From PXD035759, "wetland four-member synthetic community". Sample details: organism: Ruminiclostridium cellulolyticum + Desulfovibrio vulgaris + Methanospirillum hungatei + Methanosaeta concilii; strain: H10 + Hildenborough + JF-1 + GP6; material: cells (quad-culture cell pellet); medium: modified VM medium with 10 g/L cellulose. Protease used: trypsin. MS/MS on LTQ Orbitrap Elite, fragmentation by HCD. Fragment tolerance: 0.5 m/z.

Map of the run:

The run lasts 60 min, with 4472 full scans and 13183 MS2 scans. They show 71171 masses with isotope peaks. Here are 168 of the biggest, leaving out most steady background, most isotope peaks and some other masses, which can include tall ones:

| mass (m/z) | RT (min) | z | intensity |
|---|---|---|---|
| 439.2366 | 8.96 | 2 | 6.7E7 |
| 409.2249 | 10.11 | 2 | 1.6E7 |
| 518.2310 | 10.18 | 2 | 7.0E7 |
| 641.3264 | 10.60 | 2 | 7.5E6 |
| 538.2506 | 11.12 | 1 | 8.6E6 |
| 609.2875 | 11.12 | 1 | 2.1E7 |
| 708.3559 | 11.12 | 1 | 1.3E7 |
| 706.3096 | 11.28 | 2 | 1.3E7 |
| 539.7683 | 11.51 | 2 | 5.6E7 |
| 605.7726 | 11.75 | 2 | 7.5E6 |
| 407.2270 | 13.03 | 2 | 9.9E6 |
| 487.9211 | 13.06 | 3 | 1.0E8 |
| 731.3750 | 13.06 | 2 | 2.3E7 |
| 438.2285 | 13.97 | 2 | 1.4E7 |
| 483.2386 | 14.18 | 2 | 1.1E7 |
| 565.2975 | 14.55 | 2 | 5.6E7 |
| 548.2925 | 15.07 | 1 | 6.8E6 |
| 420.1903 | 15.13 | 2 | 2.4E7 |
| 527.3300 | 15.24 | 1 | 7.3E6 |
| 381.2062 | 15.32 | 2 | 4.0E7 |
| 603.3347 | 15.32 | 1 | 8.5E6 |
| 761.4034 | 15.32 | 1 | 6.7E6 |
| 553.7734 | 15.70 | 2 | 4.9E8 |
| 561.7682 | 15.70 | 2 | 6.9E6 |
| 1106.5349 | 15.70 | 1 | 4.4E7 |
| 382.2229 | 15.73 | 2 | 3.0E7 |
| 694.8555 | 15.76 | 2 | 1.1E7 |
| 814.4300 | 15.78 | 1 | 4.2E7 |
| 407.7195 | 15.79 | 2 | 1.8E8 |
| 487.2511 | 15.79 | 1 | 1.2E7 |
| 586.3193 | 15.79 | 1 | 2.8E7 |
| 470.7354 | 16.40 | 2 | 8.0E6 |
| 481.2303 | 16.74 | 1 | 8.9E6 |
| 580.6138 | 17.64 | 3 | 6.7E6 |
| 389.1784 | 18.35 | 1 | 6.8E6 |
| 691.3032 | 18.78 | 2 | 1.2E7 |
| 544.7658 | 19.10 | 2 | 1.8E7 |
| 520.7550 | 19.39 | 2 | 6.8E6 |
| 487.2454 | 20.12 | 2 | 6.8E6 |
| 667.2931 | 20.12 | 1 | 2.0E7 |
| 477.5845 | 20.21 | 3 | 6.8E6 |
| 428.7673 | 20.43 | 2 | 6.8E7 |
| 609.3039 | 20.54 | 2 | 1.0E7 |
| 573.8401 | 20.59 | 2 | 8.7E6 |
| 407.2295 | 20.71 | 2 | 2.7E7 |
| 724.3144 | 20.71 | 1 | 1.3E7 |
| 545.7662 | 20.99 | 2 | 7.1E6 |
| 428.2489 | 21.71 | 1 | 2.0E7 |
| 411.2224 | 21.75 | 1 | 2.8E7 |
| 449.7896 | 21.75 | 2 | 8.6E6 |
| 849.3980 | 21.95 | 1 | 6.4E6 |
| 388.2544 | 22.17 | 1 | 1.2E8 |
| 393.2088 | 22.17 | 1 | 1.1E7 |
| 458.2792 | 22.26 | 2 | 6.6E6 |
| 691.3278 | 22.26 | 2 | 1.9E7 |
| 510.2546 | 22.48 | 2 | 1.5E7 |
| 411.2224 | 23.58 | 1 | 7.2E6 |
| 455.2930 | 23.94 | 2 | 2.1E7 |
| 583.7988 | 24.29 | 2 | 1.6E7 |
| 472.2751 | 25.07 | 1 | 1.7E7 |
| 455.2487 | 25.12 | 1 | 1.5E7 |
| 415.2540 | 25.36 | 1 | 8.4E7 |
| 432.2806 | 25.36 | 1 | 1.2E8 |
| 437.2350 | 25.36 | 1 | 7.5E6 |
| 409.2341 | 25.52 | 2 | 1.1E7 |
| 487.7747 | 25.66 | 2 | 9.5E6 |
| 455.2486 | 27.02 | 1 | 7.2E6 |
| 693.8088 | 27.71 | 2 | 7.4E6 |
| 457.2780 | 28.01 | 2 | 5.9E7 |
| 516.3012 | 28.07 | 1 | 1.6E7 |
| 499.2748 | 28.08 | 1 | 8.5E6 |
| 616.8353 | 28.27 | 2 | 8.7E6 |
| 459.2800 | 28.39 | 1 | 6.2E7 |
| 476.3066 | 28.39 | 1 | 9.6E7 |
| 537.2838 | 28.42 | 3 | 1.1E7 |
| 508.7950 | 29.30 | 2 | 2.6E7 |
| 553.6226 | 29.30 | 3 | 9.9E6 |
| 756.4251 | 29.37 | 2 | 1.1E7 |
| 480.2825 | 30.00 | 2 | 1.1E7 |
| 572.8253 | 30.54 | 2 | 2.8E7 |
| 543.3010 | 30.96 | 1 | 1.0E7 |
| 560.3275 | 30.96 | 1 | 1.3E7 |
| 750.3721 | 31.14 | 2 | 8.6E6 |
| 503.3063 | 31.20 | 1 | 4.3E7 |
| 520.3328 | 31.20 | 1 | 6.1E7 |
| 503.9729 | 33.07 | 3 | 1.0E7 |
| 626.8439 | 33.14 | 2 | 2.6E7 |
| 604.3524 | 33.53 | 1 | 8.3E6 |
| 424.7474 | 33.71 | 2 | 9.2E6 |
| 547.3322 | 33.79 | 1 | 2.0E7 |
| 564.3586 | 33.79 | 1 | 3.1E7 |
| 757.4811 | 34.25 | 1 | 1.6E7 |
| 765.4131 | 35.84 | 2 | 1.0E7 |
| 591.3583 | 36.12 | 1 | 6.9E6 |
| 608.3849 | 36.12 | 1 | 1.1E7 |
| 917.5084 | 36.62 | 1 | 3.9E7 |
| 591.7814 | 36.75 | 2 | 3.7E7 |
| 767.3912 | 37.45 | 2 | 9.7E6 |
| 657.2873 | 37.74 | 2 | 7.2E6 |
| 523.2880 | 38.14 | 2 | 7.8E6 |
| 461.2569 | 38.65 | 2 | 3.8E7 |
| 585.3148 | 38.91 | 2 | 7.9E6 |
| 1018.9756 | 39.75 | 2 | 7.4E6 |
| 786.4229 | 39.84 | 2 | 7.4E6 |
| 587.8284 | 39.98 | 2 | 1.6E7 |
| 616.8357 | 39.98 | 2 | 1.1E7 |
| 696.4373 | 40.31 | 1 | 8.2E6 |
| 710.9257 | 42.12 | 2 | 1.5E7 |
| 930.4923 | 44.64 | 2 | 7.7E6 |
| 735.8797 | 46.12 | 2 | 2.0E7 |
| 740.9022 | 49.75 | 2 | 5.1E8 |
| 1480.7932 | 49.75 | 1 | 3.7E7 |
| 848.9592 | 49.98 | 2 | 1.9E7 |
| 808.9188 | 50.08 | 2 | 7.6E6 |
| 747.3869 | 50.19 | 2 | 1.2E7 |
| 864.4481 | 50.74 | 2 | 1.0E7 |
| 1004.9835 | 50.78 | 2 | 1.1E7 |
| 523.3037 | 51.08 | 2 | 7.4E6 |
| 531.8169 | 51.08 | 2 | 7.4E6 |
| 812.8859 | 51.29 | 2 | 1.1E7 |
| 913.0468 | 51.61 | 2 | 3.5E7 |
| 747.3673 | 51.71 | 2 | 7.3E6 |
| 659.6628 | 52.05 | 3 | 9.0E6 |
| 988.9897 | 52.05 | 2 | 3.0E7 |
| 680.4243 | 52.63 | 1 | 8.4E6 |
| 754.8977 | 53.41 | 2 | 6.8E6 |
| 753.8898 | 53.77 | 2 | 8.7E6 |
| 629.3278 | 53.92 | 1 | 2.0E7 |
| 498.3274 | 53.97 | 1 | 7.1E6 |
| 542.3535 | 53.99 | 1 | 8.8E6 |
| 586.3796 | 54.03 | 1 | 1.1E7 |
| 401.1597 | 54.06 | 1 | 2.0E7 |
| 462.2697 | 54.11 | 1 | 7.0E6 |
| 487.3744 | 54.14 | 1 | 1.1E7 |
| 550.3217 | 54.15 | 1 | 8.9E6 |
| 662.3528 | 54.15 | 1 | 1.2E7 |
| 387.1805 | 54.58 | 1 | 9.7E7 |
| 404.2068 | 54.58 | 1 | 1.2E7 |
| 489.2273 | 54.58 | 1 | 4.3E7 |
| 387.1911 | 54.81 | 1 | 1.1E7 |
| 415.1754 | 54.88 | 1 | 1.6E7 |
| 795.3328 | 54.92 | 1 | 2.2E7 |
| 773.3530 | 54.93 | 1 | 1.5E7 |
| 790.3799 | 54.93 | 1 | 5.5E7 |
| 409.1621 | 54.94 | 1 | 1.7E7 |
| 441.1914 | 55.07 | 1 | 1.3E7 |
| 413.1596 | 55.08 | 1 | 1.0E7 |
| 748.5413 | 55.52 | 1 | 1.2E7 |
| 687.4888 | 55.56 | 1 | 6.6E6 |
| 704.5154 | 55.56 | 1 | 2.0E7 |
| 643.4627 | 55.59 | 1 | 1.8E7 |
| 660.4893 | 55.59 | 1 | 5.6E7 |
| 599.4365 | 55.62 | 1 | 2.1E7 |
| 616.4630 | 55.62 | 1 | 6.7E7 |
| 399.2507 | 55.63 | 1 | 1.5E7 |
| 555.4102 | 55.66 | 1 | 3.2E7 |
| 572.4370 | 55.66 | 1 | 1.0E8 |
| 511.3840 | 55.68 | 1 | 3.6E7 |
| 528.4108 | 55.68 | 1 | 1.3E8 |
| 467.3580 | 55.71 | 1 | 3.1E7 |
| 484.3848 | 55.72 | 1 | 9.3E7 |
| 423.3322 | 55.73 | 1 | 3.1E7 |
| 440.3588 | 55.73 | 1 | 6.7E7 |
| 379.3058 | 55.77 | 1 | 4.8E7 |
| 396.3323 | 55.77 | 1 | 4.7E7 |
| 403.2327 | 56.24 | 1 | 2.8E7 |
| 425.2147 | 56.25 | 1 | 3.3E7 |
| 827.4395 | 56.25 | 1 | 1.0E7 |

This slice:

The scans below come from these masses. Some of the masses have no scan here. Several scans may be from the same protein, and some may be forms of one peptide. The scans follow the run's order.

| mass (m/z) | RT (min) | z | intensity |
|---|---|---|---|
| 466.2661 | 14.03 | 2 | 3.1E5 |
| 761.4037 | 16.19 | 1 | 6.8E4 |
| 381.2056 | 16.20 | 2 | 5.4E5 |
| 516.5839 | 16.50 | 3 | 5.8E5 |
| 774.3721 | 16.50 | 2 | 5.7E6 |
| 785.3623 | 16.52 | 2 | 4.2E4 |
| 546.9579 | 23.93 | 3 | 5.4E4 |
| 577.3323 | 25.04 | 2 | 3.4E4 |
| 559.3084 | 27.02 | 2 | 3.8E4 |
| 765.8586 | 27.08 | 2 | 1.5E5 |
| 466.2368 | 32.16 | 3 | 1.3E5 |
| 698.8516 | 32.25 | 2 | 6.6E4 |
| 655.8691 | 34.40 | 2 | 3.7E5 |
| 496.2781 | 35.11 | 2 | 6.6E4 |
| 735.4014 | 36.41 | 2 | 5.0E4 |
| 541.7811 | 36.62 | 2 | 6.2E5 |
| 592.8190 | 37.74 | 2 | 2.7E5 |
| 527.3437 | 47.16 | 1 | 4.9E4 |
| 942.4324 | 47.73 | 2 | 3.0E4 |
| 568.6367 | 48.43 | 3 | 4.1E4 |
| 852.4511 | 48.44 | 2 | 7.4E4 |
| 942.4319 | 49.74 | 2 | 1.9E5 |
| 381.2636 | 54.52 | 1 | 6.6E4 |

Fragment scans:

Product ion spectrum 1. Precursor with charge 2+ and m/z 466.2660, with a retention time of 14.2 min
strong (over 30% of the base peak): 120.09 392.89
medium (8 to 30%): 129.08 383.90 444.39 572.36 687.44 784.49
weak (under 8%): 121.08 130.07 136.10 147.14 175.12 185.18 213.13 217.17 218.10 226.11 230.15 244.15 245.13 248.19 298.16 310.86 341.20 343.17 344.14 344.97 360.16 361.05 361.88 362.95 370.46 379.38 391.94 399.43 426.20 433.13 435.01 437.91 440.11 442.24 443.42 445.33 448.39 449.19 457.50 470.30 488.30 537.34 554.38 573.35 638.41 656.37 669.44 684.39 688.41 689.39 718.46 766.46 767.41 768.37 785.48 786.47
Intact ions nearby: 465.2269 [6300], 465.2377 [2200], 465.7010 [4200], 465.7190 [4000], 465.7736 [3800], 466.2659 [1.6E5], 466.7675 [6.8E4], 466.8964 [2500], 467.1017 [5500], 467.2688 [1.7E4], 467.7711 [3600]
Sequence: (pyro)-QTFKSIPK
Conf.: fair, 70%
Source protein: ABC transporter, permease protein (DVU_3164, Q725I5, Nitratidesulfovibrio vulgaris), if the peptide is right
Matched peaks: 120.09 is imm F, 444.39 is y4, 129.08 is y1-H2O, 572.36 is y5, 785.48 is b7, 147.14 is y1, 688.41 is b6, 213.13 is b2, 767.41 is b7-H2O, 360.16 is b3, 689.39 is b6 M+1, 573.35 is y5 M+1, 445.33 is y4 M+1, 786.47 is b7 M+1, 768.37 is b7-H2O M+1

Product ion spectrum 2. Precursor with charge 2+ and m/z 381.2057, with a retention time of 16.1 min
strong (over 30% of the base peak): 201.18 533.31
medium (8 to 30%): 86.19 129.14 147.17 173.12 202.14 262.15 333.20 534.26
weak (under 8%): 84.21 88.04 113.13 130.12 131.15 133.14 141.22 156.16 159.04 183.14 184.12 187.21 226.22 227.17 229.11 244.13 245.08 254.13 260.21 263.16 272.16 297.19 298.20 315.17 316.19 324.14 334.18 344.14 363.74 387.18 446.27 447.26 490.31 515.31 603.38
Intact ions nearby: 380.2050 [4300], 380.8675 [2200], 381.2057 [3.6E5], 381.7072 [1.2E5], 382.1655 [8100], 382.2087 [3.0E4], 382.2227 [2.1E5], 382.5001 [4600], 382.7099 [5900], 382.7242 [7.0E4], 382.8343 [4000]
Sequence: DISLADK
Conf.: firm, 98%
Source protein: Adenosylhomocysteinase (ahcY, B8I477)
Matched peaks: 201.18 is a2, 533.31 is y5, 333.20 is y3, 262.15 is y2, 86.19 is imm L/I, 147.17 is y1, 534.26 is y5 M+1, 129.14 is y1-H2O, 229.11 is b2, 446.27 is y4, 244.13 is y2-H2O, 88.04 is a1, 298.20 is b3-H2O, 447.26 is y4 M+1

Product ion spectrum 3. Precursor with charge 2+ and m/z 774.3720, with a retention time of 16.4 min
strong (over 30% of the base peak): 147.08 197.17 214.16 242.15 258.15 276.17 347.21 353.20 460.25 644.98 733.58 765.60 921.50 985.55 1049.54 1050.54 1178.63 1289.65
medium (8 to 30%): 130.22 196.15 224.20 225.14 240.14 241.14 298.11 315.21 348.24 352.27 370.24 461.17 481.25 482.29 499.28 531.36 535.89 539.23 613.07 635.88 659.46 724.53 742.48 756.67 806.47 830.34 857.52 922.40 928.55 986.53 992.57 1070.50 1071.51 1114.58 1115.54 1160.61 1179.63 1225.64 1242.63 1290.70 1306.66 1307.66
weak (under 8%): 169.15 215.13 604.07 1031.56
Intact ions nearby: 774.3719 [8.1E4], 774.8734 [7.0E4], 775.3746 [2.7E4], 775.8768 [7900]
Sequence: QIQEGADM(ox)QALAEK
Conf.: firm, 99%
Source protein: peptidylprolyl isomerase (Ccel_3089, B8I055)
Matched peaks: 214.16 is a2, 765.60 is precursor-H2O²⁺, 1049.54 is y10, 347.21 is y3, 353.20 is b3-NH3, 258.15 is y2-H2O, 1178.63 is y11, 242.15 is b2, 460.25 is y4, 1050.54 is y10 M+1, 276.17 is y2, 921.50 is y8, 147.08 is y1, 224.20 is b2-H2O, 1306.66 is y12, 352.27 is b3-H2O, 531.36 is y5, 806.47 is y7, 1179.63 is y11 M+1, 370.24 is b3, 1307.66 is y12 M+1, 992.57 is y9, 482.29 is b4-NH3, 659.46 is y6, 481.25 is b4-H2O, 742.48 is b7, 461.17 is y4 M+1, 539.23 is b5-NH3, 922.40 is y8 M+1, 1070.50 is b10-H2O, 499.28 is b4, 1031.56 is y10-H2O

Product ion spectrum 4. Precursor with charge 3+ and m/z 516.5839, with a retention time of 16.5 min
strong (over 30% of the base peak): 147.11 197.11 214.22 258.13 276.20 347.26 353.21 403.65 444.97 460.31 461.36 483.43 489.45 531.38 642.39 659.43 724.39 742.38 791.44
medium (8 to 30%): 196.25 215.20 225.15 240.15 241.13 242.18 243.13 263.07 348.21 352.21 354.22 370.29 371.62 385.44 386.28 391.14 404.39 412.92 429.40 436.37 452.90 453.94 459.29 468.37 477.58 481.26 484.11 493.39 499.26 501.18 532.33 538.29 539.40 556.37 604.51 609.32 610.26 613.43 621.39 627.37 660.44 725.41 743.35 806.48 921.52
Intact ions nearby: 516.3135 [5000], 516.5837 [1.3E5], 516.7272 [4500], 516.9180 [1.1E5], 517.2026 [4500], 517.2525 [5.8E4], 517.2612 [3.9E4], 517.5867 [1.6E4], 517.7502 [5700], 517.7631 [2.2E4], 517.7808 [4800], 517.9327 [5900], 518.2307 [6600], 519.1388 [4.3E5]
The same neutral mass as scan 3, in a different charge state and at about the same time. The peaks in common include that scan's y1, y2, y3, y4, y5, y6, y7 and y8.
Sequence: QIQEGADM(ox)QALAEK
Conf.: firm, 99%
Source protein: peptidylprolyl isomerase (Ccel_3089, B8I055)
Matched peaks: 531.38 is y5, 460.31 is y4, 347.26 is y3, 659.43 is y6, 147.11 is y1, 276.20 is y2, 403.65 is y7²⁺, 214.22 is a2, 353.21 is b3-NH3, 742.38 is b7, 532.33 is y5 M+1, 371.62 is b7²⁺, 242.18 is b2, 225.15 is b2-NH3, 609.32 is b6-H2O, 660.44 is y6 M+1, 481.26 is b4-H2O, 627.37 is b6, 499.26 is b4, 538.29 is b5-H2O, 921.52 is y8, 556.37 is b5, 806.48 is y7, 370.29 is b3, 743.35 is b7 M+1, 352.21 is b3-H2O, 436.37 is b8-H2O²⁺

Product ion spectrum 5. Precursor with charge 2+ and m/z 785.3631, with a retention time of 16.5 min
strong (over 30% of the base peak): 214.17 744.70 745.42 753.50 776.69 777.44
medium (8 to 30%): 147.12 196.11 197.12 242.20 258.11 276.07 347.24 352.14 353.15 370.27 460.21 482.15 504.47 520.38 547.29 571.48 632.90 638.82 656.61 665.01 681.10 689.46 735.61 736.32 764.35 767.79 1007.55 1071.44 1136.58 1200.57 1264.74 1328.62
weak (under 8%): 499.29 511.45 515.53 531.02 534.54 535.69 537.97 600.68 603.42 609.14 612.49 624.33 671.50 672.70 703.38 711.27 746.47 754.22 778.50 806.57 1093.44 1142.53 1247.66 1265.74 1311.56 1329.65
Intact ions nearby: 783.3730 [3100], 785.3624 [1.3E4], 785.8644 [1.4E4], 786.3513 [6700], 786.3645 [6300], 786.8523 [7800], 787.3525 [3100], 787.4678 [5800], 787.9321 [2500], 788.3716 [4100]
Against scan 4, the neutral mass is about 21.98 Da heavier. The peaks in common include that scan's b2, b3, b4, y1, y2, y3, y4 and y7. Shifted by that mass: scan 4's b7 to 764.35.
Sequence: QIQEGADM(ox)QALAEK with a sodium ion in place of a proton (+21.982 Da); the site is not settled
Conf.: good, 90%
Source protein: peptidylprolyl isomerase (Ccel_3089, B8I055)
Matched peaks: 776.69 is precursor-H2O²⁺, 214.17 is a2, 347.24 is y3, 147.12 is y1, 258.11 is y2-H2O, 242.20 is b2, 276.07 is y2, 736.32 is a7, 353.15 is b3-NH3, 764.35 is b7, 1071.44 is y10, 1328.62 is y12, 665.01 is y12²⁺, 460.21 is y4, 482.15 is b4-NH3, 352.14 is b3-H2O, 370.27 is b3, 1200.57 is y11, 1311.56 is y12-NH3, 1093.44 is b10-NH3, 806.57 is y7, 1329.65 is y12 M+1, 499.29 is b4

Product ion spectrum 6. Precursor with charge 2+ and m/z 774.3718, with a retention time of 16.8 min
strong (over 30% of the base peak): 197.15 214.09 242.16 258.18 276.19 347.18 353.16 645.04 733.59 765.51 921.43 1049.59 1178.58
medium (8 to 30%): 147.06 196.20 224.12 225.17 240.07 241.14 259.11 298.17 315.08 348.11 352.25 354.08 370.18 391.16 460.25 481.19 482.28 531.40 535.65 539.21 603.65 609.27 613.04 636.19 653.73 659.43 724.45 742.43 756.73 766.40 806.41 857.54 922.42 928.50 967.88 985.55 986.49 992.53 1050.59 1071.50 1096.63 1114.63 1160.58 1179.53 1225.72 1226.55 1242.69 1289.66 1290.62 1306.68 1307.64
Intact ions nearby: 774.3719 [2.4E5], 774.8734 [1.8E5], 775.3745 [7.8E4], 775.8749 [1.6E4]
Same precursor as scan 3 and at about the same time. Shared peaks include that scan's y5, y6, y7, y8, y9, y10, y11 and y12.
Sequence: QIQEGADM(ox)QALAEK
Conf.: firm, 99%
Source protein: peptidylprolyl isomerase (Ccel_3089, B8I055)
Matched peaks: 765.51 is precursor-H2O²⁺, 214.09 is a2, 1049.59 is y10, 353.16 is b3-NH3, 347.18 is y3, 242.16 is b2, 921.43 is y8, 258.18 is y2-H2O, 1178.58 is y11, 276.19 is y2, 225.17 is b2-NH3, 1306.68 is y12, 224.12 is b2-H2O, 531.40 is y5, 147.06 is y1, 460.25 is y4, 370.18 is b3, 1050.59 is y10 M+1, 1179.53 is y11 M+1, 352.25 is b3-H2O, 806.41 is y7, 992.53 is y9, 659.43 is y6, 1160.58 is y11-H2O, 1307.64 is y12 M+1, 481.19 is b4-H2O, 539.21 is b5-NH3, 354.08 is b3-NH3 M+1, 742.43 is b7, 609.27 is b6-H2O, 922.42 is y8 M+1, 1071.50 is b10-NH3, 653.73 is y12²⁺

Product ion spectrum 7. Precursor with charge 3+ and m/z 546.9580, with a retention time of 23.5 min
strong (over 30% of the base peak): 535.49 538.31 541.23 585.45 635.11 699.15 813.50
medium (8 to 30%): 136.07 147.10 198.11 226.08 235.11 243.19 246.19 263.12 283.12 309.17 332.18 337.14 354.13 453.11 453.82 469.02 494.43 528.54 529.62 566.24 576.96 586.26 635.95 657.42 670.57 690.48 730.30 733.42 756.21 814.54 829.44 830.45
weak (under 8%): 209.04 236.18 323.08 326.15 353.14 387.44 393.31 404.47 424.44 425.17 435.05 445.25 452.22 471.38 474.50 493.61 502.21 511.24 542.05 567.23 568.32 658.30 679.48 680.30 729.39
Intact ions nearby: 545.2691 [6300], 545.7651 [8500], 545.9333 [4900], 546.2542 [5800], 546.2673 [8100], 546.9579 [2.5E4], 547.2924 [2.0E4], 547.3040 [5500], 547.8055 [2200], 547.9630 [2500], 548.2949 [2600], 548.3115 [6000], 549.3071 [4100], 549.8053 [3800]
Sequence: QNGAVNNKGVYTFVK
Conf.: firm, 99%
Source protein: peptidylprolyl isomerase (Ccel_3089, B8I055)
Matched peaks: 541.23 is precursor-H2O³⁺, 635.11 is y11²⁺, 813.50 is y7, 585.45 is y10²⁺, 699.15 is y13²⁺, 657.42 is y5, 147.10 is y1, 226.08 is b2-NH3, 814.54 is y7 M+1, 756.21 is y14²⁺ or y6, 283.12 is b3-NH3, 136.07 is imm Y, 528.54 is y9²⁺, 670.57 is y12²⁺, 566.24 is b6-H2O, 354.13 is b4-NH3, 494.43 is y4, 246.19 is y2, 243.19 is b2, 393.31 is y3, 471.38 is y8²⁺, 353.14 is b4-H2O, 680.30 is b7-H2O, 452.22 is b5-H2O, 658.30 is y5 M+1

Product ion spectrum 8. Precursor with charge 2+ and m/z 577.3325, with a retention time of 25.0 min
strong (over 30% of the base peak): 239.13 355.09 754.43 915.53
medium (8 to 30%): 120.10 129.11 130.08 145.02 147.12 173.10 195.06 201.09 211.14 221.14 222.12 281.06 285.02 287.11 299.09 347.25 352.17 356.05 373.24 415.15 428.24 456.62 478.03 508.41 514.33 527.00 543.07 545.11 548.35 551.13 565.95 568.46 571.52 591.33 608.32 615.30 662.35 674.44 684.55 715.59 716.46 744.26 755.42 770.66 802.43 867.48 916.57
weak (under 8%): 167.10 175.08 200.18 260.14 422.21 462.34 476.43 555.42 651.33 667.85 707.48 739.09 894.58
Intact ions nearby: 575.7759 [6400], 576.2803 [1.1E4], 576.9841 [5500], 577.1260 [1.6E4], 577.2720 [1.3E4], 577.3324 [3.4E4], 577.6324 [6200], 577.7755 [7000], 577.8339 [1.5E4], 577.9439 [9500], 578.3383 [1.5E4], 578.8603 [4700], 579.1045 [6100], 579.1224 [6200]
Sequence: THIQATELLK
Conf.: firm, 99%
Source protein: ABC transporter related (Ccel_1986, B8I3J1)
Matched peaks: 239.13 is b2, 915.53 is y8, 527.00 is y9²⁺, 129.11 is y1-H2O, 352.17 is b3, 147.12 is y1, 802.43 is y7, 916.57 is y8 M+1, 221.14 is b2-H2O, 568.46 is precursor-H2O²⁺, 373.24 is y3, 674.44 is y6, 211.14 is a2, 894.58 is b8, 260.14 is y2, 462.34 is b4-H2O

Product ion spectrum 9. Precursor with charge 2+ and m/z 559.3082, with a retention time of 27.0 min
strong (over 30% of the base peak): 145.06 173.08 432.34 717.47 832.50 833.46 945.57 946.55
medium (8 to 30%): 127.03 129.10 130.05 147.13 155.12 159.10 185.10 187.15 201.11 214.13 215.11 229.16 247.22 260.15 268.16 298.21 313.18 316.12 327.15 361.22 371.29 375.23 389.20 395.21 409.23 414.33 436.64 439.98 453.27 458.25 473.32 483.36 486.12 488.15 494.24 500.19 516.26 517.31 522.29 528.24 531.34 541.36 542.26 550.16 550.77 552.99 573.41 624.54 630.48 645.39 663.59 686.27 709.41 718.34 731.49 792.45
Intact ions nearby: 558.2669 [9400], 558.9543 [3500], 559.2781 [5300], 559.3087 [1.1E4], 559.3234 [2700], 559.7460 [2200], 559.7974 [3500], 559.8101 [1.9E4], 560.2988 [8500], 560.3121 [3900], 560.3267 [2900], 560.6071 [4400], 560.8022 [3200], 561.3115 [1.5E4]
Sequence: ATLDSIQEIK
Conf.: firm, 99%
Source protein: peptidylprolyl isomerase (Ccel_3089, B8I055)
Matched peaks: 832.50 is y7, 945.57 is y8, 173.08 is b2, 717.47 is y6, 145.06 is a2, 833.46 is y7 M+1, 946.55 is y8 M+1, 129.10 is y1-H2O, 718.34 is y6 M+1, 147.13 is y1, 268.16 is b3-H2O, 260.15 is y2, 371.29 is y3-H2O, 517.31 is y4, 630.48 is y5, 155.12 is b2-H2O, 389.20 is y3, 473.32 is y8²⁺

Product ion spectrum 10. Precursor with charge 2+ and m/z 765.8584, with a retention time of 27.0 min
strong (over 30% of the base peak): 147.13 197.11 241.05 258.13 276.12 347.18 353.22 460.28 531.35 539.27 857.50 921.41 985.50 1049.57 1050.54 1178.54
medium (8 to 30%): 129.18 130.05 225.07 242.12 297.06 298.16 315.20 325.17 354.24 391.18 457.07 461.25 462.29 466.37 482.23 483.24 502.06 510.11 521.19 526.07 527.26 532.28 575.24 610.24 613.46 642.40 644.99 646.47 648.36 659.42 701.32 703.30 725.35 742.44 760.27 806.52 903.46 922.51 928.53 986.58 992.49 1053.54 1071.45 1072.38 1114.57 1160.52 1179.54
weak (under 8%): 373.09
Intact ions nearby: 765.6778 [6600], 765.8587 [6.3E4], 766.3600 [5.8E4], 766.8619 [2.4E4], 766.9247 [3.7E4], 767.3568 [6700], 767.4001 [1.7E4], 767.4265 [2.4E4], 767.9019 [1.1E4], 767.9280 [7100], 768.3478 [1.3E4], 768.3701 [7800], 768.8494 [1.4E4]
Against scan 6, this peptide measures about 17.03 Da lighter. Recurring here: scan 6's y4, y5, y6, y7, y8, y9, y10 and y11. Shifted by that mass: scan 6's b2 to 225.07, b3 to 353.22, b7 to 725.35.
Sequence: (pyro)-QIQEGADM(ox)QALAEK
Conf.: firm, 99%
Source protein: peptidylprolyl isomerase (Ccel_3089, B8I055)
Matched peaks: 347.18 is y3, 353.22 is b3, 1049.57 is y10, 460.28 is y4, 258.13 is y2-H2O, 197.11 is a2, 921.41 is y8, 147.13 is y1, 276.12 is y2, 1178.54 is y11, 1050.54 is y10 M+1, 531.35 is y5, 539.27 is b5, 225.07 is b2, 806.52 is y7, 992.49 is y9, 1071.45 is b10, 482.23 is b4, 922.51 is y8 M+1, 659.42 is y6, 325.17 is a3, 354.24 is b3 M+1, 130.05 is y1-NH3, 521.19 is b5-H2O, 903.46 is y8-H2O, 1179.54 is y11 M+1, 610.24 is b6, 532.28 is y5 M+1, 1160.52 is y11-H2O, 1072.38 is b10 M+1, 483.24 is b4 M+1, 129.18 is y1-H2O, 725.35 is b7, 642.40 is y6-NH3

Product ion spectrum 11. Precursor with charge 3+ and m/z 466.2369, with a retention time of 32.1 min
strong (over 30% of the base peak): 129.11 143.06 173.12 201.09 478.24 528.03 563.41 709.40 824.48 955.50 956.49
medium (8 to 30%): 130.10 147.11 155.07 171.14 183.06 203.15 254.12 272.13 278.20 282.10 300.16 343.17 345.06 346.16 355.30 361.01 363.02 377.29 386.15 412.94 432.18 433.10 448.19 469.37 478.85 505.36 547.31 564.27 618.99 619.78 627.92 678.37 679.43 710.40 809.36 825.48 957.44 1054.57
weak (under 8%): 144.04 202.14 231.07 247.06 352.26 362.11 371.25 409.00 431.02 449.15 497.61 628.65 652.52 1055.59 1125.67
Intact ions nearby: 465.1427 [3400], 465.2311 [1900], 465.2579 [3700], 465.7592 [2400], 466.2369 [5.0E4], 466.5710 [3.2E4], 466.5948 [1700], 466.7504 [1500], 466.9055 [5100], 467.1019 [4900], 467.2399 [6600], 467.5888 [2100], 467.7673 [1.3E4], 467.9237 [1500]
Sequence: AAEAVMDGFKVMK
Conf.: firm, 99%
Source protein: Adenosylhomocysteinase (ahcY, B8I477)
Matched peaks: 143.06 is b2, 824.48 is y7, 955.50 is y8, 478.24 is y8²⁺, 563.41 is y10²⁺, 528.03 is y9²⁺, 709.40 is y6, 956.49 is y8 M+1, 129.11 is y1-H2O, 618.99 is y11-H2O²⁺, 272.13 is b3, 147.11 is y1, 825.48 is y7 M+1, 627.92 is y11²⁺, 412.94 is y7²⁺, 278.20 is y2, 343.17 is b4, 710.40 is y6 M+1, 505.36 is y4, 355.30 is y6²⁺, 377.29 is y3, 1054.57 is y9, 469.37 is y8-H2O²⁺, 254.12 is b3-H2O, 652.52 is y5, 352.26 is y9³⁺, 1055.59 is y9 M+1, 1125.67 is y10

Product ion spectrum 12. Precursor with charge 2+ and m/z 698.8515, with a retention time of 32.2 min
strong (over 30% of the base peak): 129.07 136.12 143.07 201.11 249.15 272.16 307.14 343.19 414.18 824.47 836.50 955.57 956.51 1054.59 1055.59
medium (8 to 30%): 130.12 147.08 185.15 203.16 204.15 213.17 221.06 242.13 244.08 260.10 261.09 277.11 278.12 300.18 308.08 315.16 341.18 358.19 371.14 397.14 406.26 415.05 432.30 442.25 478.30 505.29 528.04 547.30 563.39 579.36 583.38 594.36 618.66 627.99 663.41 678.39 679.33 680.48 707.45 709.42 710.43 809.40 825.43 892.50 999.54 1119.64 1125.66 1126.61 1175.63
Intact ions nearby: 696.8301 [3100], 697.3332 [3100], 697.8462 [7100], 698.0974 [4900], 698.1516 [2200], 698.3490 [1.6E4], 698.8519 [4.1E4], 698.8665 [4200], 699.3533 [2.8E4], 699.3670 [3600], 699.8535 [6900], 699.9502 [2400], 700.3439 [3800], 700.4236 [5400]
Same neutral mass as scan 11, at another charge and at about the same time. The peaks in common include that scan's y7, y8, y8²⁺, y9, y9²⁺, y10, y10²⁺ and y11²⁺.
Sequence: AAEAVMDGFKVMK
Conf.: firm, 99%
Source protein: Adenosylhomocysteinase (ahcY, B8I477)
Matched peaks: 955.57 is y8, 343.19 is b4, 143.07 is b2, 272.16 is b3, 956.51 is y8 M+1, 1054.59 is y9, 824.47 is y7, 129.07 is y1-H2O, 1055.59 is y9 M+1, 709.42 is y6, 627.99 is y11²⁺, 278.12 is y2, 1125.66 is y10, 147.08 is y1, 442.25 is b5, 563.39 is y10²⁺, 1126.61 is y10 M+1, 825.43 is y7 M+1, 528.04 is y9²⁺, 478.30 is y8²⁺, 1119.64 is b11, 244.08 is a3, 505.29 is y4, 315.16 is a4, 710.43 is y6 M+1, 892.50 is b9, 663.41 is y12²⁺, 260.10 is y2-H2O

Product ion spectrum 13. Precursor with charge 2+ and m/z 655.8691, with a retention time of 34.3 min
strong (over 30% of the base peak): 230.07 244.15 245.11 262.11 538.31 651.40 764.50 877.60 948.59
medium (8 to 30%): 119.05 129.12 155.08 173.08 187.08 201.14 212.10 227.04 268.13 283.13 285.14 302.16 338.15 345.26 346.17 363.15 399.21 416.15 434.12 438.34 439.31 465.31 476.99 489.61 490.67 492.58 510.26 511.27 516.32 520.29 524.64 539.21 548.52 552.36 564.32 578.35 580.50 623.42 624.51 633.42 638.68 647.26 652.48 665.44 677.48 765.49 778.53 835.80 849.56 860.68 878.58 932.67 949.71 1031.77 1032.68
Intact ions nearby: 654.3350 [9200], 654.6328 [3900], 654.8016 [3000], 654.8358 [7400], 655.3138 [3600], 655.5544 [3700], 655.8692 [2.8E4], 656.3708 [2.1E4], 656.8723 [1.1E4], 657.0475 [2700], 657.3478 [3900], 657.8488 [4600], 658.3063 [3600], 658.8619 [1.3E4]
Sequence: VTVTHILIATQD
Conf.: firm, 99%
Source protein: peptidylprolyl isomerase (Ccel_3089, B8I055)
Matched peaks: 764.50 is b7, 651.40 is b6, 262.11 is y2, 245.11 is y2-NH3, 877.60 is b8, 244.15 is y2-H2O, 538.31 is b5, 948.59 is b9, 363.15 is y3, 173.08 is a2, 765.49 is b7 M+1, 346.17 is y3-NH3, 652.48 is b6 M+1, 201.14 is b2, 878.58 is b8 M+1, 510.26 is a5, 633.42 is b6-H2O, 623.42 is a6, 520.29 is b5-H2O, 949.71 is b9 M+1, 416.15 is y4-H2O, 434.12 is y4, 539.21 is b5 M+1

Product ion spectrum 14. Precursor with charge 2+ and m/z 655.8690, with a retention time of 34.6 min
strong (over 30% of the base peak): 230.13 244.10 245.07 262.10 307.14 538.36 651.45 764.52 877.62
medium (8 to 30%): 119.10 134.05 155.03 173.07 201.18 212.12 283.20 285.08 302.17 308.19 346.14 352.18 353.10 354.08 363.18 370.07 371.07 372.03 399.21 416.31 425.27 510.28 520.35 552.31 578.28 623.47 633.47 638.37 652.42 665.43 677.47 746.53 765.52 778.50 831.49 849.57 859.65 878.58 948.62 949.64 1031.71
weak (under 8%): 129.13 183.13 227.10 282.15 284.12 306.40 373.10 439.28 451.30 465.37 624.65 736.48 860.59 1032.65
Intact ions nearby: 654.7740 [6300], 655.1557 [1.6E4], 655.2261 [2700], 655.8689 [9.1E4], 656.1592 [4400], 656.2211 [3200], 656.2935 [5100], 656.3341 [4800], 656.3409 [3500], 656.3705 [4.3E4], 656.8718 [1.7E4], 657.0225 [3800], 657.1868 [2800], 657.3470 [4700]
The same precursor as scan 13 and at about the same time. The peaks in common include scan 13's b2, b5, b6, b7, b8, b9, y2 and y3.
Sequence: VTVTHILIATQD
Conf.: firm, 99%
Source protein: peptidylprolyl isomerase (Ccel_3089, B8I055)
Matched peaks: 764.52 is b7, 651.45 is b6, 262.10 is y2, 244.10 is y2-H2O, 877.62 is b8, 538.36 is b5, 765.52 is b7 M+1, 948.62 is b9, 878.58 is b8 M+1, 363.18 is y3, 510.28 is a5, 652.42 is b6 M+1, 346.14 is y3-NH3, 949.64 is b9 M+1, 201.18 is b2, 623.47 is a6, 520.35 is b5-H2O, 746.53 is b7-H2O, 849.57 is a8, 633.47 is b6-H2O, 134.05 is y1, 859.65 is b8-H2O, 1031.71 is b10-H2O, 439.28 is b8²⁺, 183.13 is b2-H2O, 736.48 is a7, 282.15 is b3-H2O, 1032.65 is b10-H2O M+1

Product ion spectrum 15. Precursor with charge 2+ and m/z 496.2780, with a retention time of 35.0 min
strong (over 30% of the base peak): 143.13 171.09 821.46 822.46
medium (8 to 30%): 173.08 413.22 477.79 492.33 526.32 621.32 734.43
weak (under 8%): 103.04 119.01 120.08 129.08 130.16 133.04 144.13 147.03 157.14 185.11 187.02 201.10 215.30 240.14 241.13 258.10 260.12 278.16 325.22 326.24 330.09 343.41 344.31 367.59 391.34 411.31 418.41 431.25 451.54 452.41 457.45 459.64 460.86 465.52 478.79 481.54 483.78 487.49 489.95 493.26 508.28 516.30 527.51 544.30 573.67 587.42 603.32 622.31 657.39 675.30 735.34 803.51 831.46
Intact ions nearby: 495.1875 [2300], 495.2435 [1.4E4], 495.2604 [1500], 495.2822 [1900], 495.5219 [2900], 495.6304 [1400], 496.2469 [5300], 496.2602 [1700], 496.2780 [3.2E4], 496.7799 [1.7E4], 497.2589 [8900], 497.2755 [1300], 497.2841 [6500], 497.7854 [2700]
Sequence: AVSIETLMK
Conf.: firm, 99%
Source protein: Thiamine-phosphate synthase (thiE, B8I3J4)
Matched peaks: 143.13 is a2, 821.46 is y7, 171.09 is b2, 822.46 is y7 M+1, 621.32 is y5, 492.33 is y4, 734.43 is y6, 622.31 is y5 M+1, 278.16 is y2, 147.03 is y1, 129.08 is y1-H2O, 391.34 is y3, 258.10 is b3, 803.51 is y7-H2O, 240.14 is b3-H2O, 735.34 is y6 M+1, 603.32 is y5-H2O, 260.12 is y2-H2O, 493.26 is y4 M+1

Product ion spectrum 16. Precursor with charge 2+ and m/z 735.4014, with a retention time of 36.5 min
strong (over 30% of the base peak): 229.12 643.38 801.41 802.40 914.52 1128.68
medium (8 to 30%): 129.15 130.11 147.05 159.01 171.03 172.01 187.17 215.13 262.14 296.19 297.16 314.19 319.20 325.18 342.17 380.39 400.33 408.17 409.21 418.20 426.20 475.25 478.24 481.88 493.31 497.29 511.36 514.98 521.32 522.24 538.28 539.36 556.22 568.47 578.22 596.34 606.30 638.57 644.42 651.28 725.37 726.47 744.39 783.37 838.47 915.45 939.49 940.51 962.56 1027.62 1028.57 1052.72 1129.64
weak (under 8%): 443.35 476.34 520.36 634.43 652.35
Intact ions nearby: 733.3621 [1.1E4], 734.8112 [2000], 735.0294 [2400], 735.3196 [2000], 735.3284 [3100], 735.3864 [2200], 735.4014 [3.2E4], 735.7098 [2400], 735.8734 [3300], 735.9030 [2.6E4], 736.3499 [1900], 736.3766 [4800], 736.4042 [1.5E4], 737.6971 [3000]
Sequence: GNGLTLLGTPAGVGDK
Conf.: firm, 99%
Source protein: Thiol peroxidase (tpX, Q72CQ5, Nitratidesulfovibrio vulgaris)
Matched peaks: 801.41 is y9, 643.38 is y7, 914.52 is y10, 1128.68 is y12, 802.40 is y9 M+1, 229.12 is b3, 1027.62 is y11, 915.45 is y10 M+1, 475.25 is y5, 319.20 is y3, 539.36 is b6-NH3, 744.39 is y8, 418.20 is y4, 644.42 is y7 M+1, 1129.64 is y12 M+1, 1052.72 is b12, 314.19 is a4, 426.20 is b5-NH3, 129.15 is y1-H2O, 538.28 is b6-H2O, 342.17 is b4, 147.05 is y1, 325.18 is b4-NH3, 1028.57 is y11 M+1, 262.14 is y2, 443.35 is b5, 476.34 is y5 M+1

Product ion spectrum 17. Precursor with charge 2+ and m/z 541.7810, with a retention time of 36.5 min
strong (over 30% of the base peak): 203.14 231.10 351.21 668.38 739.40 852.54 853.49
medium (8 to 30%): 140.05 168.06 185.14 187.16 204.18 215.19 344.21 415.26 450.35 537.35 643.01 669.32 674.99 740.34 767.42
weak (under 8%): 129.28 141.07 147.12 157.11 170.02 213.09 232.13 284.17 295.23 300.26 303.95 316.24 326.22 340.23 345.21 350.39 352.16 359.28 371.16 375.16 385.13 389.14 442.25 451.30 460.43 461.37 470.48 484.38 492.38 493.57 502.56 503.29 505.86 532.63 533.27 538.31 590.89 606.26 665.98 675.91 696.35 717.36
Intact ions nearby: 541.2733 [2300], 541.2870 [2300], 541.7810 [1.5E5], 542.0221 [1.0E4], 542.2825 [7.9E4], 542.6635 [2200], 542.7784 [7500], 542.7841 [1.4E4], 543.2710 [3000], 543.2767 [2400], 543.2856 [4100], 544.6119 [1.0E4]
Sequence: TELAMSVFGK
Conf.: firm, 99%
Source protein: ABC transporter related (Ccel_1986, B8I3J1)
Matched peaks: 231.10 is b2, 852.54 is y8, 203.14 is a2, 739.40 is y7, 853.49 is y8 M+1, 668.38 is y6, 351.21 is y3, 537.35 is y5, 344.21 is b3, 740.34 is y7 M+1, 187.16 is y2-NH3, 204.18 is y2, 450.35 is y4, 669.32 is y6 M+1, 415.26 is b4, 352.16 is y3 M+1, 538.31 is y5 M+1, 147.12 is y1, 213.09 is b2-H2O, 451.30 is y4 M+1, 326.22 is b3-H2O, 316.24 is a3

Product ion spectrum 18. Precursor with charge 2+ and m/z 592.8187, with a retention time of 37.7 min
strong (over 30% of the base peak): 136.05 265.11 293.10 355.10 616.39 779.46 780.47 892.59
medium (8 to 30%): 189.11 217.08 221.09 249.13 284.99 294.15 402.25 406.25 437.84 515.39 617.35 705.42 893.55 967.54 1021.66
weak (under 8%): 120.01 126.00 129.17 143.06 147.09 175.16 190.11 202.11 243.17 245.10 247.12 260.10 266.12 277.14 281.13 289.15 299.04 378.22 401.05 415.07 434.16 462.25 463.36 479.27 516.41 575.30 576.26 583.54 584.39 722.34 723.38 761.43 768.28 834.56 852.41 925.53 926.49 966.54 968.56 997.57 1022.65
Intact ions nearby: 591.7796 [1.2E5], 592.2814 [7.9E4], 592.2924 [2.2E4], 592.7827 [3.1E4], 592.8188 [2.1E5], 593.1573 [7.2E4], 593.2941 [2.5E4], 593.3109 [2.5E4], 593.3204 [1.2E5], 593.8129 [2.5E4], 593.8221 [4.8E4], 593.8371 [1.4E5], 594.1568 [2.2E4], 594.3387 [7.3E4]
Sequence: YEIYTIINR
Conf.: firm, 99%
Source protein: ABC transporter related (Ccel_1986, B8I3J1)
Matched peaks: 293.10 is b2, 779.46 is y6, 265.11 is a2, 892.59 is y7, 616.39 is y5, 780.47 is y6 M+1, 893.55 is y7 M+1, 515.39 is y4, 617.35 is y5 M+1, 406.25 is b3, 402.25 is y3, 1021.66 is y8, 437.84 is y7-H2O²⁺, 289.15 is y2, 175.16 is y1, 761.43 is y6-H2O, 516.41 is y4 M+1, 378.22 is a3, 1022.65 is y8 M+1

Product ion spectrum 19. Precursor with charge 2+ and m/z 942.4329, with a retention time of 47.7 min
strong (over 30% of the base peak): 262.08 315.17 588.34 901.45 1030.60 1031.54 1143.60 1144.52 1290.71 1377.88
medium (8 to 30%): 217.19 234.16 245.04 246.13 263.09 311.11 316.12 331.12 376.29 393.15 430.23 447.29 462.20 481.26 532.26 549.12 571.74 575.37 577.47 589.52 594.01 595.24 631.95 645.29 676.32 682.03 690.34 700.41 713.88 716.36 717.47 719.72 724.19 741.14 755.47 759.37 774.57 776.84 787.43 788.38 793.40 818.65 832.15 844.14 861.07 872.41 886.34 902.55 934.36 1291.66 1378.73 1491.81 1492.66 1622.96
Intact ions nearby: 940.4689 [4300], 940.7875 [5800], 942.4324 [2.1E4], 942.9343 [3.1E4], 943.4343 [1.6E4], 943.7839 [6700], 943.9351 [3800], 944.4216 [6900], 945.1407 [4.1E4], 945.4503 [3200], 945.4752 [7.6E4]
Sequence: FNMNSFLQ(deam)NAQSADPAK
Conf.: tentative, 60%
Other possibilities: FNMNSFLQN(deam)AQSADPAK, speculative, 25%; FNMNSFLQNAQ(deam)SADPAK, speculative, 10%
These differ only in where the modification sits.
Source protein: peptidylprolyl isomerase (Ccel_3089, B8I055)
Matched peaks under the best match: 315.17 is y3, 262.08 is b2, 1143.60 is y11, 1144.52 is y11 M+1, 588.34 is y6, 1030.60 is y10, 1031.54 is y10 M+1, 1377.88 is y13, 901.45 is y9, 1290.71 is y12, 787.43 is y8, 716.36 is y7, 1378.73 is y13 M+1, 245.04 is b2-NH3, 1291.66 is y12 M+1, 1491.81 is y14, 393.15 is b3, 589.52 is y6 M+1, 902.55 is y9 M+1, 430.23 is y4, 788.38 is y8 M+1, 376.29 is b3-NH3, 234.16 is a2, 717.47 is y7 M+1

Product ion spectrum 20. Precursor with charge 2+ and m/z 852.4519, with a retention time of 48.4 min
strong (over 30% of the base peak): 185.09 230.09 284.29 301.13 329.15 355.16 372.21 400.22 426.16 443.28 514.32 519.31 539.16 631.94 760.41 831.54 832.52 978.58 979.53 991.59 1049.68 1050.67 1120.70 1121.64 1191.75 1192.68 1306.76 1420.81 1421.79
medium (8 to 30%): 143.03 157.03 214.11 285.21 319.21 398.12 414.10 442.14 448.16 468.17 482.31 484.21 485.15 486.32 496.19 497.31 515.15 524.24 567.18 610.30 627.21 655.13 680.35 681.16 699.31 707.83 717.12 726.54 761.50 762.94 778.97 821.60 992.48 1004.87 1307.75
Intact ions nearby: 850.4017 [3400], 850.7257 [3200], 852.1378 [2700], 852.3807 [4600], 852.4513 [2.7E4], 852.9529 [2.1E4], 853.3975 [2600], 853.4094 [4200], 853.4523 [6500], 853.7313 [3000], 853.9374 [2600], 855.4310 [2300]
Sequence: LAVNDAAAFAQLAETAK
Conf.: firm, 99%
Source protein: Large ribosomal subunit protein bL20 (rplT, B8I169)
Matched peaks: 1120.70 is y11, 1049.68 is y10, 978.58 is y9, 185.09 is b2, 1420.81 is y14, 1121.64 is y11 M+1, 979.53 is y9 M+1, 1050.67 is y10 M+1, 1191.75 is y12, 831.54 is y8, 1192.68 is y12 M+1, 1306.76 is y13, 519.31 is y5, 760.41 is y7, 284.29 is b3, 1421.79 is y14 M+1, 319.21 is y3, 496.19 is b5-NH3, 1307.75 is y13 M+1, 726.54 is b8

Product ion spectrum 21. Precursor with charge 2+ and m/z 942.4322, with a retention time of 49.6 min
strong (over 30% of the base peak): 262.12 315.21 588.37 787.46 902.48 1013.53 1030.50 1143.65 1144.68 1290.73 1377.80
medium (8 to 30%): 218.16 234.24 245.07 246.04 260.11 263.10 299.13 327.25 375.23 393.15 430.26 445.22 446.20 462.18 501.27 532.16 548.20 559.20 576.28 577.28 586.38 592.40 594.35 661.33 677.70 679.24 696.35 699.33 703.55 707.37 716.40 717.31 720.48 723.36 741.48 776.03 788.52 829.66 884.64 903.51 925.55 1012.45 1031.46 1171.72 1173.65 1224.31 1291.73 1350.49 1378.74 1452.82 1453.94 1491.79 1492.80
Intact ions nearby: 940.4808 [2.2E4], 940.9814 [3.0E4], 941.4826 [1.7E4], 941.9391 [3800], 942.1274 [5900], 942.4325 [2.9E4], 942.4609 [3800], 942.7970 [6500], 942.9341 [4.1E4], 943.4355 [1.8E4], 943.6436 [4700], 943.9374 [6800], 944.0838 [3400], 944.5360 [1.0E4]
Sequence: FNMNSFLQN(deam)AQSADPAK
Conf.: fair, 70%
Other possibilities: FNMNSFLQNAQ(deam)SADPAK, speculative, 25%
These differ only in where the modification sits.
Source protein: peptidylprolyl isomerase (Ccel_3089, B8I055)
Matched peaks under the best match: 315.21 is y3, 262.12 is b2, 1143.65 is y11, 1030.50 is y10, 902.48 is y9, 787.46 is y8, 1290.73 is y12, 588.37 is y6, 1377.80 is y13, 1144.68 is y11 M+1, 1013.53 is y10-NH3, 430.26 is y4, 716.40 is y7, 1491.79 is y14, 903.51 is y9 M+1, 1291.73 is y12 M+1, 393.15 is b3, 1492.80 is y14 M+1, 577.28 is b5-NH3, 501.27 is y5, 788.52 is y8 M+1, 576.28 is b5-H2O, 375.23 is b3-H2O, 218.16 is y2, 234.24 is a2, 245.07 is b2-NH3, 594.35 is b5, 1378.74 is y13 M+1, 717.31 is y7 M+1, 1031.46 is y10 M+1, 741.48 is b6, 723.36 is b6-H2O

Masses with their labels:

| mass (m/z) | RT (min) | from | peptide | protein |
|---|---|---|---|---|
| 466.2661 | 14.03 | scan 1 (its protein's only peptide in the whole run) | (pyro)-QTFKSIPK (uncertain) | ABC transporter, permease protein (Q725I5), if the peptide is right (rests on one peptide) |
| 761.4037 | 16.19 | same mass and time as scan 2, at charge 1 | DISLADK | ahcY |
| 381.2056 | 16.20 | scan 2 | DISLADK | ahcY |
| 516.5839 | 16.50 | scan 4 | QIQEGADM(ox)QALAEK | peptidylprolyl isomerase (B8I055) |
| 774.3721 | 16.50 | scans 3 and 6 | QIQEGADM(ox)QALAEK | peptidylprolyl isomerase (B8I055) |
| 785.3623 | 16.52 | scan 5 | QIQEGADM(ox)QALAEK, carrying a sodium ion in place of a proton (+21.982 Da) at an undetermined site | peptidylprolyl isomerase (B8I055) |
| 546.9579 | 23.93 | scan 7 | QNGAVNNKGVYTFVK | peptidylprolyl isomerase (B8I055) |
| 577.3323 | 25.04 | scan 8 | THIQATELLK | ABC transporter related (B8I3J1) |
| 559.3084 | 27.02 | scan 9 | ATLDSIQEIK | peptidylprolyl isomerase (B8I055) |
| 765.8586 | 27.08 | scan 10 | (pyro)-QIQEGADM(ox)QALAEK | peptidylprolyl isomerase (B8I055) |
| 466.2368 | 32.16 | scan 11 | AAEAVMDGFKVMK | ahcY |
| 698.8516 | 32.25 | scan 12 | AAEAVMDGFKVMK | ahcY |
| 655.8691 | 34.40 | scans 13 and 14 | VTVTHILIATQD | peptidylprolyl isomerase (B8I055) |
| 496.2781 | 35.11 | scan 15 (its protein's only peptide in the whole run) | AVSIETLMK | thiE (rests on one peptide) |
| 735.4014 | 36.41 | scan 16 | GNGLTLLGTPAGVGDK | tpX |
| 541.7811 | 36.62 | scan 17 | TELAMSVFGK | ABC transporter related (B8I3J1) |
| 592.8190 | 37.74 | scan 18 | YEIYTIINR | ABC transporter related (B8I3J1) |
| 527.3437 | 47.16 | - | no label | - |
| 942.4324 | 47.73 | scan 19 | FNMNSFLQ(deam)NAQSADPAK (site uncertain) | peptidylprolyl isomerase (B8I055) |
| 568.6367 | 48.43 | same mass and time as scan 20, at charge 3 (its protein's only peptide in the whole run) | LAVNDAAAFAQLAETAK | rplT (rests on one peptide) |
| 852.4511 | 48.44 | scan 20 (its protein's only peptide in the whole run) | LAVNDAAAFAQLAETAK | rplT (rests on one peptide) |
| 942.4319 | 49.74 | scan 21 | FNMNSFLQN(deam)AQSADPAK (site uncertain) | peptidylprolyl isomerase (B8I055) |
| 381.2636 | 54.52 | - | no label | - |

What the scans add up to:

- Scans 2, 11 and 12: 2 peptides of Adenosylhomocysteinase (ahcY, B8I477). These scans cover residues 7-13 and 242-254 of its 415 residues.
- Scans 3, 4, 5, 6, 7, 9, 10, 13, 14, 19 and 21: 5 peptides of peptidylprolyl isomerase (Ccel_3089, B8I055). These scans cover residues 61-77, 96-105, 201-212, 237-250 and 257-271 of its 363 residues.
- Scans 8, 17 and 18: 3 peptides of ABC transporter related (Ccel_1986, B8I3J1). These scans cover residues 120-129, 303-312 and 444-452 of its 511 residues.